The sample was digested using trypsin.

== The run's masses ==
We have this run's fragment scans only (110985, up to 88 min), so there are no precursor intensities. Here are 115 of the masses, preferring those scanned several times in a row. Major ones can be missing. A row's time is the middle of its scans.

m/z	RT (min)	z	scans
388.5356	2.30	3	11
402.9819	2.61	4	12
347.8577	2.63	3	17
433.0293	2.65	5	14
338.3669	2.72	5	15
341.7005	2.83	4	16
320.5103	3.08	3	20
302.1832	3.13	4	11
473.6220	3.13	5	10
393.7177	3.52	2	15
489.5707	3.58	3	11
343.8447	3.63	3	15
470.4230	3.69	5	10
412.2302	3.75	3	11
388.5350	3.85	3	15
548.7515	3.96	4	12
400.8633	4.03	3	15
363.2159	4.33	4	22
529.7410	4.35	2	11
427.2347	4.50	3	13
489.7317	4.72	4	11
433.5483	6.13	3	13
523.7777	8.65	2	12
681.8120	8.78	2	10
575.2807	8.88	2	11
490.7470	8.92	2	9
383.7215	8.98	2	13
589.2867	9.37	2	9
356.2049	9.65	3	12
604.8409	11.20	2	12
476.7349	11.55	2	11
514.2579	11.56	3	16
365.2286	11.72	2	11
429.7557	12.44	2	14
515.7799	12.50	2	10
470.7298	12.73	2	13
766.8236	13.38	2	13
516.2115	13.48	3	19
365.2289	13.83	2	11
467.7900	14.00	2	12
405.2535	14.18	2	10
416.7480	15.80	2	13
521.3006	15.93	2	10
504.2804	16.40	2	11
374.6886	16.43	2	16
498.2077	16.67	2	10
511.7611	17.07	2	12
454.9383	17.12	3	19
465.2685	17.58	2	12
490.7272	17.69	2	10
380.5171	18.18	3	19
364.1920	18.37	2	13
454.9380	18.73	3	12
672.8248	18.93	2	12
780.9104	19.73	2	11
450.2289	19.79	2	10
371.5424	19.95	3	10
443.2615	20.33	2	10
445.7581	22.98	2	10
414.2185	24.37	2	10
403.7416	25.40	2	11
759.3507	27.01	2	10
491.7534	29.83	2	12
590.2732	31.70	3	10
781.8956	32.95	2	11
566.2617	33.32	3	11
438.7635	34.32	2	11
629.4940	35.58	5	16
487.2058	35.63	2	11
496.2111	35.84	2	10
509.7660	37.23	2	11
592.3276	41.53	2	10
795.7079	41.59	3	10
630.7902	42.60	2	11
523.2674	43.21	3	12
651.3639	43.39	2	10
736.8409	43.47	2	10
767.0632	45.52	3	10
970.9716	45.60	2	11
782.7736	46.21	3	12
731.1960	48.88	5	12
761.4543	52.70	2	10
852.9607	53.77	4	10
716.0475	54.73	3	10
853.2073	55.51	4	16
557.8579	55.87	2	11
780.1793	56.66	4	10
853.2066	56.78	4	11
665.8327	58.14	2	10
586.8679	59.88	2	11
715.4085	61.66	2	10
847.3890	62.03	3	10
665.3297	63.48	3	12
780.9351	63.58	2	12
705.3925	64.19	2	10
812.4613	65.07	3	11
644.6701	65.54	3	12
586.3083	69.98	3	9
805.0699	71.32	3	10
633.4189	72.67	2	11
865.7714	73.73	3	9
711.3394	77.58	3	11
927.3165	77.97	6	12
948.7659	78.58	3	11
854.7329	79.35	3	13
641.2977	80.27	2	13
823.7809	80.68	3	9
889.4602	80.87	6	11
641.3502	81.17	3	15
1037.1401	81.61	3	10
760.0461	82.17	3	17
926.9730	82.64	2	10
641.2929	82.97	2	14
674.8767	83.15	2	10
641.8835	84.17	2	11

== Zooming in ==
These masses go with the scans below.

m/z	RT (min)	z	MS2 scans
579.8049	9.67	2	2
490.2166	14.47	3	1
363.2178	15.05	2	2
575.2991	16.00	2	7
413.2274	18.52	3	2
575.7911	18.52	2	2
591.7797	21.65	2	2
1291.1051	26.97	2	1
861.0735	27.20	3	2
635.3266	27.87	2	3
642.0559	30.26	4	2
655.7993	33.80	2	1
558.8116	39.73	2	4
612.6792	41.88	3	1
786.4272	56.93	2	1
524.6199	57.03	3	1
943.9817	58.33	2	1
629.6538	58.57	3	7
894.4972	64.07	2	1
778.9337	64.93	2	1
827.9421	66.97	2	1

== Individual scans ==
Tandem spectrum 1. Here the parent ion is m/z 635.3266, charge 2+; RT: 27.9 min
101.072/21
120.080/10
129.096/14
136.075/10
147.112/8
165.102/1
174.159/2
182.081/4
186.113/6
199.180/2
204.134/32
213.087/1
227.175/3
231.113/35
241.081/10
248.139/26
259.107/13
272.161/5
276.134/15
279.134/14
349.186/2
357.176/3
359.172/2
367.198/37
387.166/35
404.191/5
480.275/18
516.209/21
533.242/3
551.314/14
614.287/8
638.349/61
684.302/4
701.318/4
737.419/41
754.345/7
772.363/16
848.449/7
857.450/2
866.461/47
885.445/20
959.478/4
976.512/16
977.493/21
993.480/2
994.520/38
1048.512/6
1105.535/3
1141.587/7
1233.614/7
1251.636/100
Annotation: 638.349 is y6+; 866.461 is y8+; 737.419 is y7+; 994.520 is y9+; 367.198 is y3+; 387.166 is b3-NH3+; 204.134 is y2+; 248.139 is a2+; 101.072 is a1+; 977.493 is y9-NH3+; 516.209 is b4-NH3+; 885.445 is b8-H2O+; 976.512 is y9-H2O+; 772.363 is b7-H2O+; 276.134 is b2+; 551.314 is y5+; 259.107 is b2-NH3+; 136.075 is imm Y; 120.080 is imm F; 147.112 is y1+; 614.287 is b5-H2O+; 1141.587 is y10+; 848.449 is y8-H2O+; 1048.512 is b9-H2O+; 404.191 is b3+; 272.161 is internal SAL; 1105.535 is b10-H2O+; 357.176 is internal QEV; 349.186 is y3-H2O+
Proposed sequence: QFQEVSALYGK
Posterior probability: 99%

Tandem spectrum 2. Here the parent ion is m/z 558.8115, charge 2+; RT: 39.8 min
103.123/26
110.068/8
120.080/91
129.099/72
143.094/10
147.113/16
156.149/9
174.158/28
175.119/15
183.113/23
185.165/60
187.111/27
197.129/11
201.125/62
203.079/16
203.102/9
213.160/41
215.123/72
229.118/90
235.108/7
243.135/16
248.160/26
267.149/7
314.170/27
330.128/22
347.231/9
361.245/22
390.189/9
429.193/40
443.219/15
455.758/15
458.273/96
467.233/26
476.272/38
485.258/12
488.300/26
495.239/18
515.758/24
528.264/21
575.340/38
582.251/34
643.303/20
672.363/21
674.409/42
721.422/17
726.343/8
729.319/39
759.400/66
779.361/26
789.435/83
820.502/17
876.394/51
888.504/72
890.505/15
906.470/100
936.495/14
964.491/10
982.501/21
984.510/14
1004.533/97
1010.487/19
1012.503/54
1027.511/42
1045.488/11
Annotation: 229.118 is b2+; 789.435 is y7+; 888.504 is y8+; 201.125 is a2+; 674.409 is y6+; 575.340 is y5+; 476.272 is y4+; 314.170 is internal VDV; 248.160 is y2+; 330.128 is internal DVD; 361.245 is y3+; 147.113 is y1+; 443.219 is b4+
Proposed sequence: IDVDVVDITK
Posterior probability: 99%

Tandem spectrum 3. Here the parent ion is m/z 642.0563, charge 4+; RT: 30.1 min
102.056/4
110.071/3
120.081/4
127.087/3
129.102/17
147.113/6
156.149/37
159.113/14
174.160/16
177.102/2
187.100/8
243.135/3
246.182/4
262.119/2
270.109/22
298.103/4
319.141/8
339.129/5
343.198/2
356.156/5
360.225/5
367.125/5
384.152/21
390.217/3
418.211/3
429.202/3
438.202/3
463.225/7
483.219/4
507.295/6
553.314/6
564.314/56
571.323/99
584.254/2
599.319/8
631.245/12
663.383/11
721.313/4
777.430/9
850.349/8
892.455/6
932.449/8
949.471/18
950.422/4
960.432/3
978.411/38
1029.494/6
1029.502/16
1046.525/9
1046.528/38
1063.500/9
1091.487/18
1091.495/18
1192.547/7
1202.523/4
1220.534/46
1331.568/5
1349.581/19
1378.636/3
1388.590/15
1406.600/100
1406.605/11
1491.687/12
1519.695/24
Annotation: 1406.600 is b12+; 564.314 is y5+; 1220.534 is b10+; 978.411 is b8+; 1519.695 is b13+; 270.109 is internal PGD; 384.152 is internal PGDN; 1349.581 is b11+; 949.471 is y9+; 1091.495 is b9+; 129.102 is y1-H2O+; 1029.502 is y10-NH3+; 1388.590 is b12-H2O+; 159.113 is a2+; 1491.687 is a13+; 663.383 is y6+; 1063.500 is a9+; 1046.525 is y10+; 777.430 is y7+; 932.449 is y9-NH3+; 319.141 is internal GFN; 850.349 is b7+; 1192.547 is a10+; 892.455 is y8+; 147.113 is y1+; 507.295 is y4+; 360.225 is y3+; 1331.568 is b11-H2O+; 1202.523 is b10-H2O+; 120.081 is imm F; 483.219 is internal PGDNV; 721.313 is b6+; 950.422 is a8+; 102.056 is imm E; 246.182 is y2+; 418.211 is internal NVGF; 110.071 is imm H; 429.202 is internal LEEG; 243.135 is internal LE; 584.254 is b5+; 343.198 is y3-NH3+; 262.119 is internal FN
Proposed sequence: SVEMHHEQLEEGLPGDNVGFNVK
Posterior probability: 99%

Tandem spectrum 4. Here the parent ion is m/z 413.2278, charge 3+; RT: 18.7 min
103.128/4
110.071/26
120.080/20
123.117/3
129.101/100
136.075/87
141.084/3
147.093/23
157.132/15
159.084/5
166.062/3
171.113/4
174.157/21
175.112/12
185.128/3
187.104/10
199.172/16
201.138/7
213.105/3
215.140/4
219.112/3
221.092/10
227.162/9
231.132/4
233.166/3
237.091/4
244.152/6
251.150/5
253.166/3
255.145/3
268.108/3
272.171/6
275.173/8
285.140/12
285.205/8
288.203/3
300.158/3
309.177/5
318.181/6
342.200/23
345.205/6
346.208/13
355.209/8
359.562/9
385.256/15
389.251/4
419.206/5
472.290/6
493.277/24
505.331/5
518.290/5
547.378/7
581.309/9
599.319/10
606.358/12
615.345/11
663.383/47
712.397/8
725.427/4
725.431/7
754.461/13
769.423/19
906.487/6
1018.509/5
Annotation: 110.071 is imm H; 120.080 is imm F; 769.423 is y7+; 157.132 is a2+; 615.345 is y5+; 712.397 is y6+; 906.487 is y8+; 518.290 is y4+; 389.251 is y3+; 185.128 is b2+; 288.203 is y2+
Proposed sequence: AIFHGPPETLR
Posterior probability: 99%
Likely co-fragmented peptide: YGIFAQK/2 at m/z 413.73, with 221.092 is b2+; 275.173 is y2+; 346.208 is y3+; 493.277 is y4+; 606.358 is y5+; 663.383 is y6+

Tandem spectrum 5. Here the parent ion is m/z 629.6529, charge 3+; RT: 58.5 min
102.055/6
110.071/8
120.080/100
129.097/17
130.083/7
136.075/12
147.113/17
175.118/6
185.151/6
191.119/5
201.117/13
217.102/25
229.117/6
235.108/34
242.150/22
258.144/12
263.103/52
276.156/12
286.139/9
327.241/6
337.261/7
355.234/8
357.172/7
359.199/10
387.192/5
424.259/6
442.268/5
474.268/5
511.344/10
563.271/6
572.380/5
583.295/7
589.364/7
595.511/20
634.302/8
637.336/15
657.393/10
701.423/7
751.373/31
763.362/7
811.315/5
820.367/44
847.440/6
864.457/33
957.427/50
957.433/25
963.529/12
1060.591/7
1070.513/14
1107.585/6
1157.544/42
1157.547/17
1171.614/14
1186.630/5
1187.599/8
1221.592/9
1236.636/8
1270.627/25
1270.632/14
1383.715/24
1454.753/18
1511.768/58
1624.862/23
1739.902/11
Annotation: 120.080 is imm F; 1511.768 is y15+; 263.103 is b2+; 957.427 is y9+; 820.367 is y8+; 1157.544 is y11+; 235.108 is a2+; 1270.627 is y12+; 1383.715 is y13+; 1624.862 is y16+; 242.150 is internal LGA; 1454.753 is y14+; 147.113 is y1+; 1070.513 is y10+; 276.156 is y2+; 258.144 is y2-H2O+; 1739.902 is y17+; 286.139 is internal DLG; 110.071 is imm H; 634.302 is y6+; 355.234 is internal LGAL; 229.117 is internal DL; 563.271 is y5+; 102.055 is imm E; 387.192 is y3-H2O+
Proposed sequence: FDLGALLSLHGEASAEEK
Posterior probability: 99%

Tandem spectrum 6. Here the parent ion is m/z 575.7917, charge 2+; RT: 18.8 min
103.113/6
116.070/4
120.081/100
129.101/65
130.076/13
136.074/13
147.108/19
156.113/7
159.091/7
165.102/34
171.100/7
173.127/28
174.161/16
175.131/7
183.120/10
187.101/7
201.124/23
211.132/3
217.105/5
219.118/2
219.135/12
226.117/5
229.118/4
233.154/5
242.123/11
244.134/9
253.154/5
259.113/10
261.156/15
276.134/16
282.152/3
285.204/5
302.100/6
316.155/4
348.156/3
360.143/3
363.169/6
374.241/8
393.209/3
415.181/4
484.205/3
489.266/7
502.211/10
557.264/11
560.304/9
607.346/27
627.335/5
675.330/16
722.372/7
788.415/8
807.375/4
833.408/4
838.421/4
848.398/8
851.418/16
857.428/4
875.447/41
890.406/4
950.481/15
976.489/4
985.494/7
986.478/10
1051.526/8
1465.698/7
Annotation: 120.081 is imm F; 875.447 is y8+; 276.134 is b2+; 675.330 is y6+; 261.156 is y2+; 986.478 is y9-NH3+; 560.304 is y5+; 788.415 is y7+; 374.241 is y3+; 985.494 is y9-H2O+; 489.266 is y4+; 302.100 is internal N[Deamidated]AD; 363.169 is b3+; 857.428 is y8-H2O+; 415.181 is internal LN[Deamidated]AD
Proposed sequence: FQSLN[Deamidated]ADINK
Posterior probability: 99%

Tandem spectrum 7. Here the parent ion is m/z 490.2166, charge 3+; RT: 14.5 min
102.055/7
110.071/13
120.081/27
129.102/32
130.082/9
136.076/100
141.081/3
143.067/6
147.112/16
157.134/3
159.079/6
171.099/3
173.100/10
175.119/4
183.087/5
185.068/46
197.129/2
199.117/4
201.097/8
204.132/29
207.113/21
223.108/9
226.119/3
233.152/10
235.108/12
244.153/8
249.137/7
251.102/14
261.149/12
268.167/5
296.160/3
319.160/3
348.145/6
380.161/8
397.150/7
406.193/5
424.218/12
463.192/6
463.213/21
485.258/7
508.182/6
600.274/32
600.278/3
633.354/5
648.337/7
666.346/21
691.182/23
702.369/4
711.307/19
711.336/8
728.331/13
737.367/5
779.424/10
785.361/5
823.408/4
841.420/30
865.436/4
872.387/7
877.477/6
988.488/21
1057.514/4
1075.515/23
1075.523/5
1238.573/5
Annotation: 136.076 is imm Y; 600.274 is y6+; 129.102 is y1-H2O+; 841.420 is y8+; 204.132 is y2+; 120.081 is imm F; 1075.515 is y10+; 988.488 is y9+; 463.213 is y5+; 207.113 is internal SF-CO; 711.307 is y7-NH3+; 147.112 is y1+; 251.102 is internal YS; 728.331 is y7+; 110.071 is imm H; 235.108 is internal SF; 223.108 is y5-H2O++; 406.193 is y4+; 1238.573 is y11+; 823.408 is y8-H2O+; 1057.514 is y10-H2O+; 319.160 is y3+
Proposed sequence: DDYSFIQHGSDGK
Posterior probability: 99%

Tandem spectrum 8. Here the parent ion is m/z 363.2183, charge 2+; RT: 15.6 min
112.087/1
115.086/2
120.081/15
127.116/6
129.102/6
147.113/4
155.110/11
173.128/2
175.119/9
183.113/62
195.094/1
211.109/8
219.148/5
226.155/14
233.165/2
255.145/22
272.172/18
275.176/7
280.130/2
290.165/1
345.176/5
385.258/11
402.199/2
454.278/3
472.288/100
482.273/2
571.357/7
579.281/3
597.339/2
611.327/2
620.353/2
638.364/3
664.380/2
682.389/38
Annotation: 226.155 is b2+; 275.176 is y2+; 129.102 is y1-H2O+; 147.113 is y1+; 597.339 is y6+; 290.165 is b6++
Proposed sequence: KPAPGQK
Posterior probability: 50%
Runners-up: PGVLSPR (20%)
More than one peptide fits the precursor and some of the fragments.

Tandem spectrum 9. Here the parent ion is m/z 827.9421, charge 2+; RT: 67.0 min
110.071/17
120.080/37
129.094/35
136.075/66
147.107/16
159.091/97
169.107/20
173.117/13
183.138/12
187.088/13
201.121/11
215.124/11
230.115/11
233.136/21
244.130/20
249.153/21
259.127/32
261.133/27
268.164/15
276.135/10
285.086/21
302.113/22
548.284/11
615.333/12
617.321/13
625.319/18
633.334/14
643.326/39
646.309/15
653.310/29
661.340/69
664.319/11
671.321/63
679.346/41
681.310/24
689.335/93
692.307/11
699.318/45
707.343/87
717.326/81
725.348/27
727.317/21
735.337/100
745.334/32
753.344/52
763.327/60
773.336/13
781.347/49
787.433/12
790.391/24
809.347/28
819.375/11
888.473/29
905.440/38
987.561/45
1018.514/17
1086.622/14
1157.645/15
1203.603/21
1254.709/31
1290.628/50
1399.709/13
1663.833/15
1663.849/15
Annotation: 159.091 is imm W; 987.561 is y10+; 1254.709 is y13+; 888.473 is y9+; 244.130 is y2-NH3+; 1157.645 is y12+; 1086.622 is y11+; 617.321 is y6+; 787.433 is y8+
Proposed sequence: VDWPAVVTVAADLGNK
Posterior probability: 90%

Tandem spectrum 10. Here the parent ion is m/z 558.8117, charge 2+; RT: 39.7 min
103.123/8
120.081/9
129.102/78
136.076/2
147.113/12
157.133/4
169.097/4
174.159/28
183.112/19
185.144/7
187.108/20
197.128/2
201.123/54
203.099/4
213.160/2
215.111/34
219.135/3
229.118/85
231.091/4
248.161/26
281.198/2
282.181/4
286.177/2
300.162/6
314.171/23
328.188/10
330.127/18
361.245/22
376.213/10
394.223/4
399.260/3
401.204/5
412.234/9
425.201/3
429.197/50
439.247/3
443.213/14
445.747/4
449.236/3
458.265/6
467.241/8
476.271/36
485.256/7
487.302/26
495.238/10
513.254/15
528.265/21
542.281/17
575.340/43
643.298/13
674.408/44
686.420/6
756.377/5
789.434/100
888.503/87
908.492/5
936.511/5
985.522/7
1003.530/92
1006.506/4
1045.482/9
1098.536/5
The same precursor as scan 2 and at about the same time. Recurring here: scan 2's y1+, y2+, y3+, y4+, y5+, y6+, y7+ and y8+.
Annotation: 789.434 is y7+; 1003.530 is y9+; 888.503 is y8+; 229.118 is b2+; 129.102 is y1-H2O+; 201.123 is a2+; 429.197 is internal DVDV; 674.408 is y6+; 575.340 is y5+; 476.271 is y4+; 248.161 is y2+; 314.171 is internal VDV; 361.245 is y3+; 330.127 is internal DVD; 542.281 is b5+; 443.213 is b4+; 147.113 is y1+; 328.188 is b3+; 985.522 is y9-H2O+; 458.265 is y4-H2O+; 756.377 is b7+; 425.201 is b4-H2O+
Proposed sequence: IDVDVVDITK
Posterior probability: 99%

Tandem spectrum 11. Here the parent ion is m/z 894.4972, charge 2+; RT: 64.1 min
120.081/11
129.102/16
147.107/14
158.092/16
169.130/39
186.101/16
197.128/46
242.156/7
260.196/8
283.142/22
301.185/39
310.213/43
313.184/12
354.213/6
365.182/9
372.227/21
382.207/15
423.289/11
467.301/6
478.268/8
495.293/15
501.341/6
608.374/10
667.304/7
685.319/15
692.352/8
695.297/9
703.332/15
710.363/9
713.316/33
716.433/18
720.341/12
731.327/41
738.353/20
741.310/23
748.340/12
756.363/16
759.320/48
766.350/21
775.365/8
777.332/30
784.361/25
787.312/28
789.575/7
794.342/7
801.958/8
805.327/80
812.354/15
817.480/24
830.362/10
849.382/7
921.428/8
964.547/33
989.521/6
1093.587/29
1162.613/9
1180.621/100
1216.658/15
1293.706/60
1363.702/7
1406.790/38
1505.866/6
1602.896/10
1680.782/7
Annotation: 1180.621 is y11+; 1293.706 is y12+; 310.213 is internal PVL; 1406.790 is y13+; 964.547 is y9+; 1093.587 is y10+; 817.480 is y8+; 283.142 is b3+; 716.433 is y7+; 158.092 is a2+; 129.102 is y1-H2O+; 382.207 is b4+; 495.293 is b5+; 120.081 is imm F; 608.374 is b6+; 1602.896 is y15+; 1162.613 is y11-H2O+; 365.182 is b4-NH3+; 260.196 is y2+; 478.268 is b5-NH3+; 801.958 is y15++; 1505.866 is y14+; 467.301 is a5+; 354.213 is a4+; 501.341 is y4+
Proposed sequence: NAPVLLSEFTGSAQILK
Posterior probability: 99%

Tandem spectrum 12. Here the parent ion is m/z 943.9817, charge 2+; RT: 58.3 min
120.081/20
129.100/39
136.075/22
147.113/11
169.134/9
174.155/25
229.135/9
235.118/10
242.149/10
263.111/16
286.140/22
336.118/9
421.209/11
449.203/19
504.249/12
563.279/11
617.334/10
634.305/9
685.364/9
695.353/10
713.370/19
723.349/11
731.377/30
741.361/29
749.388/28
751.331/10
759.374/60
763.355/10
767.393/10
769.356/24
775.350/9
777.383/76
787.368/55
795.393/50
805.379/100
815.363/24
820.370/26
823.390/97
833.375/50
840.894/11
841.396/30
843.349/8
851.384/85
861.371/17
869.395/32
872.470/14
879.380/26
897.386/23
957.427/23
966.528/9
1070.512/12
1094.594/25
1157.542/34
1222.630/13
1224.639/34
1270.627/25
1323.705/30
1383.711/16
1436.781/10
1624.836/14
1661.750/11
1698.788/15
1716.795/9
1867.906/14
The same neutral mass as scan 5, in a different charge state and at about the same time. Shared peaks include that scan's y1+, y6+, y8+, y9+, y10+, y11+, y12+ and y13+.
Annotation: 1157.542 is y11+; 820.370 is y8+; 1270.627 is y12+; 957.427 is y9+; 120.081 is imm F; 1383.711 is y13+; 1070.512 is y10+; 504.249 is b5+; 147.113 is y1+; 617.334 is b6+; 634.305 is y6+
Proposed sequence: FDLGALLSLHGEASAEEK
Posterior probability: 90%

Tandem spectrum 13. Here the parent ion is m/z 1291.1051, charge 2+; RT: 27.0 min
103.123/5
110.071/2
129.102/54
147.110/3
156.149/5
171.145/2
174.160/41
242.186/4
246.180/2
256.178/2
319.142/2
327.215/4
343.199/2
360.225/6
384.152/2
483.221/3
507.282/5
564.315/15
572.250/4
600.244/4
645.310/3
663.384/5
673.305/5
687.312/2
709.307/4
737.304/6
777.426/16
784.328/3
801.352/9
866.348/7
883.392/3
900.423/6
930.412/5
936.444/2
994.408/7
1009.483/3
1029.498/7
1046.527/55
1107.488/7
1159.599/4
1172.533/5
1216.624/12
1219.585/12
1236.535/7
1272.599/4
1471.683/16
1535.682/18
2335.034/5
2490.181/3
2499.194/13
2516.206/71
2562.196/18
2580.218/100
Relative to scan 3, the neutral mass is about 16.00 Da heavier. Shared peaks include that scan's y1+, y2+, y3+, y5+, y6+, y7+ and y10+. Moved by the same mass: that scan's b5+ to 600.244, b6+ to 737.304, b7+ to 866.348, b8+ to 994.408, b9+ to 1107.488.
Annotation: 1046.527 is y10+; 129.102 is y1-H2O+; 1535.682 is b13+; 777.426 is y7+; 1471.683 is b13-CH4SO+; 564.315 is y5+; 1216.624 is y12+; 866.348 is b7+; 1107.488 is b9+; 1236.535 is b10+; 1029.498 is y10-NH3+; 994.408 is b8+; 737.304 is b6+; 360.225 is y3+; 1172.533 is b10-CH4SO+; 930.412 is b8-CH4SO+; 673.305 is b6-CH4SO+; 663.384 is y6+; 709.307 is a6+; 1159.599 is y11+; 600.244 is b5+; 572.250 is a5+; 483.221 is internal PGDNV; 147.110 is y1+; 384.152 is internal PGDN; 110.071 is imm H; 319.142 is internal GFN; 343.199 is y3-NH3+; 246.180 is y2+
Proposed sequence: SVEM[Oxidation]HHEQLEEGLPGDNVGFNVK
Posterior probability: 99%

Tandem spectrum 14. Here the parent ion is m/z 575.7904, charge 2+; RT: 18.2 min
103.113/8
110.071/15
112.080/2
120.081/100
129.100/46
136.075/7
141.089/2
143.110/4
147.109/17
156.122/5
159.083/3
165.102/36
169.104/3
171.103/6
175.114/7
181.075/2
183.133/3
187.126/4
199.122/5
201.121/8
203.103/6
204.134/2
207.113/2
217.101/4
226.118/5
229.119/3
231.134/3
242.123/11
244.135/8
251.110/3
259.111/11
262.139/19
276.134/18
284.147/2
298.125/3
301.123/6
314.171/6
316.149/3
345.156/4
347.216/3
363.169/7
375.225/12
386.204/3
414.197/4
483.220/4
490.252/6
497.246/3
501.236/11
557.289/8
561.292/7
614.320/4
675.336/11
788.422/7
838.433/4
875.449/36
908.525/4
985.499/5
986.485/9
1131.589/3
The same precursor as scan 6. A modification may sit on another residue here, which would move the fragments between the two sites. Recurring here: scan 6's b2+, b3+, y6+, y7+ and y8+.
Annotation: 120.081 is imm F; 875.449 is y8+; 262.139 is y2+; 276.134 is b2+; 375.225 is y3+; 259.111 is b2-NH3+; 675.336 is y6+; 986.485 is y9-NH3+; 561.292 is y5+; 788.422 is y7+; 363.169 is b3+; 490.252 is y4+; 985.499 is y9-H2O+; 414.197 is internal LNAD; 345.156 is b3-H2O+; 386.204 is y7-NH3++; 229.119 is internal DI
Proposed sequence: FQSLNADIN[Deamidated]K
Posterior probability: 99%

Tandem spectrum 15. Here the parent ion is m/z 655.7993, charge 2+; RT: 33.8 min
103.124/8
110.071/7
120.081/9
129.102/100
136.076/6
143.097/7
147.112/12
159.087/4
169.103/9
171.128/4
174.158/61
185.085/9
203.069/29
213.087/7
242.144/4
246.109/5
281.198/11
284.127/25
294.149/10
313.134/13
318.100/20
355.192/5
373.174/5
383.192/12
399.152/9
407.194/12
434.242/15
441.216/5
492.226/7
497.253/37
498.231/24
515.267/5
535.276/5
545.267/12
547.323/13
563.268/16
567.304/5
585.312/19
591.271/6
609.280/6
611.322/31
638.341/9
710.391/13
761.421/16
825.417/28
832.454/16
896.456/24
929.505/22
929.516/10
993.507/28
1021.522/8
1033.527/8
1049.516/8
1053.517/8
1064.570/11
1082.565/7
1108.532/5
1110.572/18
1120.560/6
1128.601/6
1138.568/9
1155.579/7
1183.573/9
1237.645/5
Annotation: 129.102 is y1-H2O+; 497.253 is y9++; 611.322 is y5+; 203.069 is b2+; 825.417 is y7+; 993.507 is y9+; 896.456 is y8+; 498.231 is y4+; 929.505 is y9-CH4SO+; 761.421 is y7-CH4SO+; 832.454 is y8-CH4SO+; 434.242 is y4-CH4SO+; 710.391 is y6+; 547.323 is y5-CH4SO+; 383.192 is internal PADV; 147.112 is y1+; 294.149 is y2+; 399.152 is internal DDPA; 120.081 is imm F; 1108.532 is y10+; 441.216 is y3+
Proposed sequence: SDDPADVIGFM[Oxidation]K
Posterior probability: 99%

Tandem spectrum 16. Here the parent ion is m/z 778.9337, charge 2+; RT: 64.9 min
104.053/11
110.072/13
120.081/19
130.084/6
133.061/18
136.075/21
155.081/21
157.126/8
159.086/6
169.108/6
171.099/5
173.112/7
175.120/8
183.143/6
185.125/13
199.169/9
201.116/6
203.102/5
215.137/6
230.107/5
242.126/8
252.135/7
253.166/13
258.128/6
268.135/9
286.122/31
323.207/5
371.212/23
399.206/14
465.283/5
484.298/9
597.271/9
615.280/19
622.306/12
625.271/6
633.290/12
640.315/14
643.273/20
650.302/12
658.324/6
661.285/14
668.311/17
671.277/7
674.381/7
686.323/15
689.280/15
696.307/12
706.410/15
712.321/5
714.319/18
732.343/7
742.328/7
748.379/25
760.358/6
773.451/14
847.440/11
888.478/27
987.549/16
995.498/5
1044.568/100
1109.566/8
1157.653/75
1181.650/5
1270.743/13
Annotation: 1044.568 is y10+; 1157.653 is y11+; 286.122 is b3+; 888.478 is y8+; 371.212 is a4+; 155.081 is b2+; 987.549 is y9+; 773.451 is y7+; 399.206 is b4+; 1270.743 is y12+; 104.053 is imm M; 175.120 is y1+; 674.381 is y6+; 258.128 is a3+
Proposed sequence: GPMIIGVDVIEGSLR with an M+1 precursor
Posterior probability: 99%

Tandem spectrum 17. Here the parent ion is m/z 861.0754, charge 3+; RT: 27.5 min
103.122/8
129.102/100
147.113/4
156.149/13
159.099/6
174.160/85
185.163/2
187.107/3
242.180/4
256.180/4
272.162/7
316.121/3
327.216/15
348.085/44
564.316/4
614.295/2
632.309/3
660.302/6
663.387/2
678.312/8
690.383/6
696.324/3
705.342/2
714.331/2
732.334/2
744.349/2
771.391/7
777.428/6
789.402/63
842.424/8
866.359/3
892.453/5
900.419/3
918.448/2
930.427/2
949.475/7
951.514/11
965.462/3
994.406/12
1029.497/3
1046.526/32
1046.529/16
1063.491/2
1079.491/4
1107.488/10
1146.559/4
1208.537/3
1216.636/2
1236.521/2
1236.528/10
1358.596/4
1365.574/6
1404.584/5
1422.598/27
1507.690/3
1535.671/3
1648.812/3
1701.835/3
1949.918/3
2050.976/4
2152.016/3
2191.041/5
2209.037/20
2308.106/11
Same neutral mass as scan 13, at another charge. Shared peaks include scan 13's b10+, b13+, y1+, y5+, y6+, y7+, y10+ and y12+.
Annotation: 129.102 is y1-H2O+; 1046.526 is y10+; 1422.598 is b12+; 994.406 is b8+; 1236.528 is b10+; 1107.488 is b9+; 949.475 is y9+; 1365.574 is b11+; 777.428 is y7+; 892.453 is y8+; 1404.584 is b12-H2O+; 564.316 is y5+; 147.113 is y1+; 1079.491 is a9+; 1358.596 is b12-CH4SO+; 1507.690 is a13+; 187.107 is b2+; 1029.497 is y10-NH3+; 1535.671 is b13+; 1208.537 is a10+; 663.387 is y6+; 1216.636 is y12+
Proposed sequence: SVEM[Oxidation]HHEQLEEGLPGDNVGFNVK
Posterior probability: 99%

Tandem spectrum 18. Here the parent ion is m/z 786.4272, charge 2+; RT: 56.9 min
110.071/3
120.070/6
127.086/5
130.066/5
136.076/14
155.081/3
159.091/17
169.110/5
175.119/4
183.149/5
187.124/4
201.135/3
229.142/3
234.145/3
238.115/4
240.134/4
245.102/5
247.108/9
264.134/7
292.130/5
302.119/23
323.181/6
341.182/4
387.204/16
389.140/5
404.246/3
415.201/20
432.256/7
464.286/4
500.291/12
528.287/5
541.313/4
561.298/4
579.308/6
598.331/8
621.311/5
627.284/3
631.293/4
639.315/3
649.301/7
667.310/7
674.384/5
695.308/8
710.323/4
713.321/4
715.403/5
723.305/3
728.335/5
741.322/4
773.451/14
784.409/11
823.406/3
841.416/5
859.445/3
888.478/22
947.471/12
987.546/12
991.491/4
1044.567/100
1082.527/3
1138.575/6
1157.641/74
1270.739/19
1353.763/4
Annotation: 1044.567 is y10+; 1157.641 is y11+; 302.119 is b3+; 888.478 is y8+; 415.201 is b4+; 1270.739 is y12+; 387.204 is a4+; 773.451 is y7+; 987.546 is y9+; 500.291 is a5+; 432.256 is y4+; 528.287 is b5+; 674.384 is y6+; 127.086 is a2+; 561.298 is y5+; 464.286 is b5-CH4SO+; 175.119 is y1+; 155.081 is b2+
Proposed sequence: GPM[Oxidation]IIGVDVIEGSLR
Posterior probability: 99%

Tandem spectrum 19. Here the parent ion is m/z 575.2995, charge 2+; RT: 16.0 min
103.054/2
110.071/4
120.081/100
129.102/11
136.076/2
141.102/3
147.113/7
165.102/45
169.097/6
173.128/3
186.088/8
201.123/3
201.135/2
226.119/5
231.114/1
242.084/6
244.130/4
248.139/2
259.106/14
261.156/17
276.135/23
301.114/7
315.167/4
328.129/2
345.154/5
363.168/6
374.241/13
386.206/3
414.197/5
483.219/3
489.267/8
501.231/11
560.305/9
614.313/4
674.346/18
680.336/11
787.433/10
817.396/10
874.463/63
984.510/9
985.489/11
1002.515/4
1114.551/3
Against scan 14, this peptide measures about 0.98 Da lighter. Recurring here: scan 14's b2+ and b3+. Moved by the same mass: scan 14's y2+ to 261.156, y3+ to 374.241, y4+ to 489.267, y5+ to 560.305, y6+ to 674.346.
Annotation: 120.081 is imm F; 874.463 is y8+; 276.135 is b2+; 674.346 is y6+; 261.156 is y2+; 259.106 is b2-NH3+; 374.241 is y3+; 129.102 is y1-H2O+; 787.433 is y7+; 984.510 is y9-H2O+; 560.305 is y5+; 489.267 is y4+; 186.088 is internal NA; 301.114 is internal NAD; 147.113 is y1+; 363.168 is b3+; 414.197 is internal LNAD; 345.154 is b3-H2O+; 244.130 is y2-NH3+; 315.167 is internal SLN; 1002.515 is y9+; 386.206 is internal SLNA; 173.128 is internal SL-CO; 201.123 is internal SL; 248.139 is a2+
Proposed sequence: FQSLNADINK
Posterior probability: 99%

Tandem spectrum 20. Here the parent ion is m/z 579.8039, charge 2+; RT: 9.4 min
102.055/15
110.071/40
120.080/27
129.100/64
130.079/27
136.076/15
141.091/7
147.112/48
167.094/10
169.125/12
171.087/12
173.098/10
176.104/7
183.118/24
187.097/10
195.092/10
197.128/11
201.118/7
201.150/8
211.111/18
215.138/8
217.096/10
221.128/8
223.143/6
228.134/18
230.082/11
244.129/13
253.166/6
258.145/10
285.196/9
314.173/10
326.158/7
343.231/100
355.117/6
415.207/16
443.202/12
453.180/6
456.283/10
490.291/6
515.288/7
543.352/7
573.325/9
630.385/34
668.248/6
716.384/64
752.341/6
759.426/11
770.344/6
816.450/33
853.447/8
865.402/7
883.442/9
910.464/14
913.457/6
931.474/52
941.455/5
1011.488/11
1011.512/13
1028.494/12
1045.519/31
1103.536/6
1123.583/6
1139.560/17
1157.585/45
Annotation: 343.231 is y3+; 931.474 is y9+; 147.112 is y1+; 630.385 is y6+; 816.450 is y8+; 1045.519 is y10+; 228.134 is b2+; 211.111 is b2-NH3+; 102.055 is imm E; 1028.494 is y10-NH3+; 759.426 is y7+; 543.352 is y5+; 913.457 is y9-H2O+
Proposed sequence: LNDGESSIPVK
Posterior probability: 99%

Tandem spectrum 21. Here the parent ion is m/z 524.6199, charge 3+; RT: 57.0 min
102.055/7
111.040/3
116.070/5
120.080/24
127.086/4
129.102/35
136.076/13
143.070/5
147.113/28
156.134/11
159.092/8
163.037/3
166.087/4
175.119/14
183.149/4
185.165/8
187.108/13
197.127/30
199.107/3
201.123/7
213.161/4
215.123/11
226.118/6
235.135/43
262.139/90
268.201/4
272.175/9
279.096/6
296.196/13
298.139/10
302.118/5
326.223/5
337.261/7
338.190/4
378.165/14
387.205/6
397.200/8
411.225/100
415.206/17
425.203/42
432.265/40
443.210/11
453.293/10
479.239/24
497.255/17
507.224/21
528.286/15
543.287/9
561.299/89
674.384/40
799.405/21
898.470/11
Same neutral mass as scan 18, in a different charge state and at about the same time. Recurring here: scan 18's b3+, b4+, b5+, y1+, y4+, y5+ and y6+.
Annotation: 561.299 is y5+; 674.384 is y6+; 432.265 is y4+; 799.405 is b8+; 415.206 is b4+; 528.286 is b5+; 175.119 is y1+; 898.470 is b9+; 543.287 is y5-H2O+; 102.055 is imm E; 387.205 is a4+; 302.118 is b3+; 127.086 is a2+
Proposed sequence: GPM[Oxidation]IIGVDVIEGSLR
Posterior probability: 99%

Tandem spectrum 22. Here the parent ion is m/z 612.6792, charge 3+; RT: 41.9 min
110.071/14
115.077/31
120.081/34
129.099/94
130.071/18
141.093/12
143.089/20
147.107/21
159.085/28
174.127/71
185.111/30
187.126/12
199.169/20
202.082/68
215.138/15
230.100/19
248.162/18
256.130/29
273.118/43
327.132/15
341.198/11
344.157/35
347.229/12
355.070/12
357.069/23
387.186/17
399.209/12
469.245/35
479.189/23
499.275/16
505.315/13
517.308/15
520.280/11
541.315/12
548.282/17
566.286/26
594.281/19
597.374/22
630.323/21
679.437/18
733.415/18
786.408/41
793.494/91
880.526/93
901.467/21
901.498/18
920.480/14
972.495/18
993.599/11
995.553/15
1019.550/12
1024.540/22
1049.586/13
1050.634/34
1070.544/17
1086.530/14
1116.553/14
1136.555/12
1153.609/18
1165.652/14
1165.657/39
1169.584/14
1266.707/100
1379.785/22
Annotation: 1266.707 is y12+; 880.526 is y8+; 793.494 is y7+; 202.082 is b2+; 273.118 is b3+; 786.408 is b8+; 1165.657 is y11+; 344.157 is b4+; 1050.634 is y10+; 1379.785 is y13+; 597.374 is y5+; 248.162 is y2+; 387.186 is internal ITDG; 215.138 is internal IT; 327.132 is b4-NH3+; 517.308 is y10-NH3++; 110.071 is imm H; 347.229 is y3+; 993.599 is y9+
Proposed sequence: NSAAIITDGLSPVHIVTK
Posterior probability: 99%

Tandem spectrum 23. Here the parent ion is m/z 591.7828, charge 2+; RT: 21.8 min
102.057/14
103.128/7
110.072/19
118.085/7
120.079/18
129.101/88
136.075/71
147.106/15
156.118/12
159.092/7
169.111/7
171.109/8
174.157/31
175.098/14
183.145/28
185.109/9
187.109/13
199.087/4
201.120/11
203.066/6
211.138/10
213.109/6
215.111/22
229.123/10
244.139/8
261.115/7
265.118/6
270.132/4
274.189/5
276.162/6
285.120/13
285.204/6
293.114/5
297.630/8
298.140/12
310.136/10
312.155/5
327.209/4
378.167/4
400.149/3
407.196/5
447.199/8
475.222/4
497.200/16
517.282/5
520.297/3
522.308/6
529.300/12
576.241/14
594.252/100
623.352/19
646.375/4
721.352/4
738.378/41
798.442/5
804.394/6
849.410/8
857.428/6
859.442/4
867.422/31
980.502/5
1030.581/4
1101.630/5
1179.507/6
Annotation: 738.378 is y6+; 867.422 is y7+; 623.352 is y5+; 120.079 is imm F; 298.140 is b3-H2O+; 849.410 is y7-H2O+; 203.066 is b2+; 522.308 is y4+; 276.162 is y2+; 980.502 is y8+; 721.352 is y6-NH3+
Proposed sequence: DSLEN[Deamidated]TFVTR
Posterior probability: 99%

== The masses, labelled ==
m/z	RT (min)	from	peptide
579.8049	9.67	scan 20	LNDGESSIPVK
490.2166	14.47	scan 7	DDYSFIQHGSDGK
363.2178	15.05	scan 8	KPAPGQK (uncertain)
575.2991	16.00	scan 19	FQSLNADINK
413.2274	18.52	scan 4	AIFHGPPETLR
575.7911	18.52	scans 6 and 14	FQSLNADIN[Deamidated]K
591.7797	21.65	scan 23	DSLEN[Deamidated]TFVTR
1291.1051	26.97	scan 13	SVEM[Oxidation]HHEQLEEGLPGDNVGFNVK
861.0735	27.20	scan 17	SVEM[Oxidation]HHEQLEEGLPGDNVGFNVK
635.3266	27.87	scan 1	QFQEVSALYGK
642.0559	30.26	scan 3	SVEMHHEQLEEGLPGDNVGFNVK
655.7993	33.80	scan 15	SDDPADVIGFM[Oxidation]K
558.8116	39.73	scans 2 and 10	IDVDVVDITK
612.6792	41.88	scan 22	NSAAIITDGLSPVHIVTK
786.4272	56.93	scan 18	GPM[Oxidation]IIGVDVIEGSLR
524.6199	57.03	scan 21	GPM[Oxidation]IIGVDVIEGSLR
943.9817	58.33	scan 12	FDLGALLSLHGEASAEEK
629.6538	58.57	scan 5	FDLGALLSLHGEASAEEK
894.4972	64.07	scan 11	NAPVLLSEFTGSAQILK
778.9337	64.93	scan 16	GPMIIGVDVIEGSLR with an M+1 precursor
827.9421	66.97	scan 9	VDWPAVVTVAADLGNK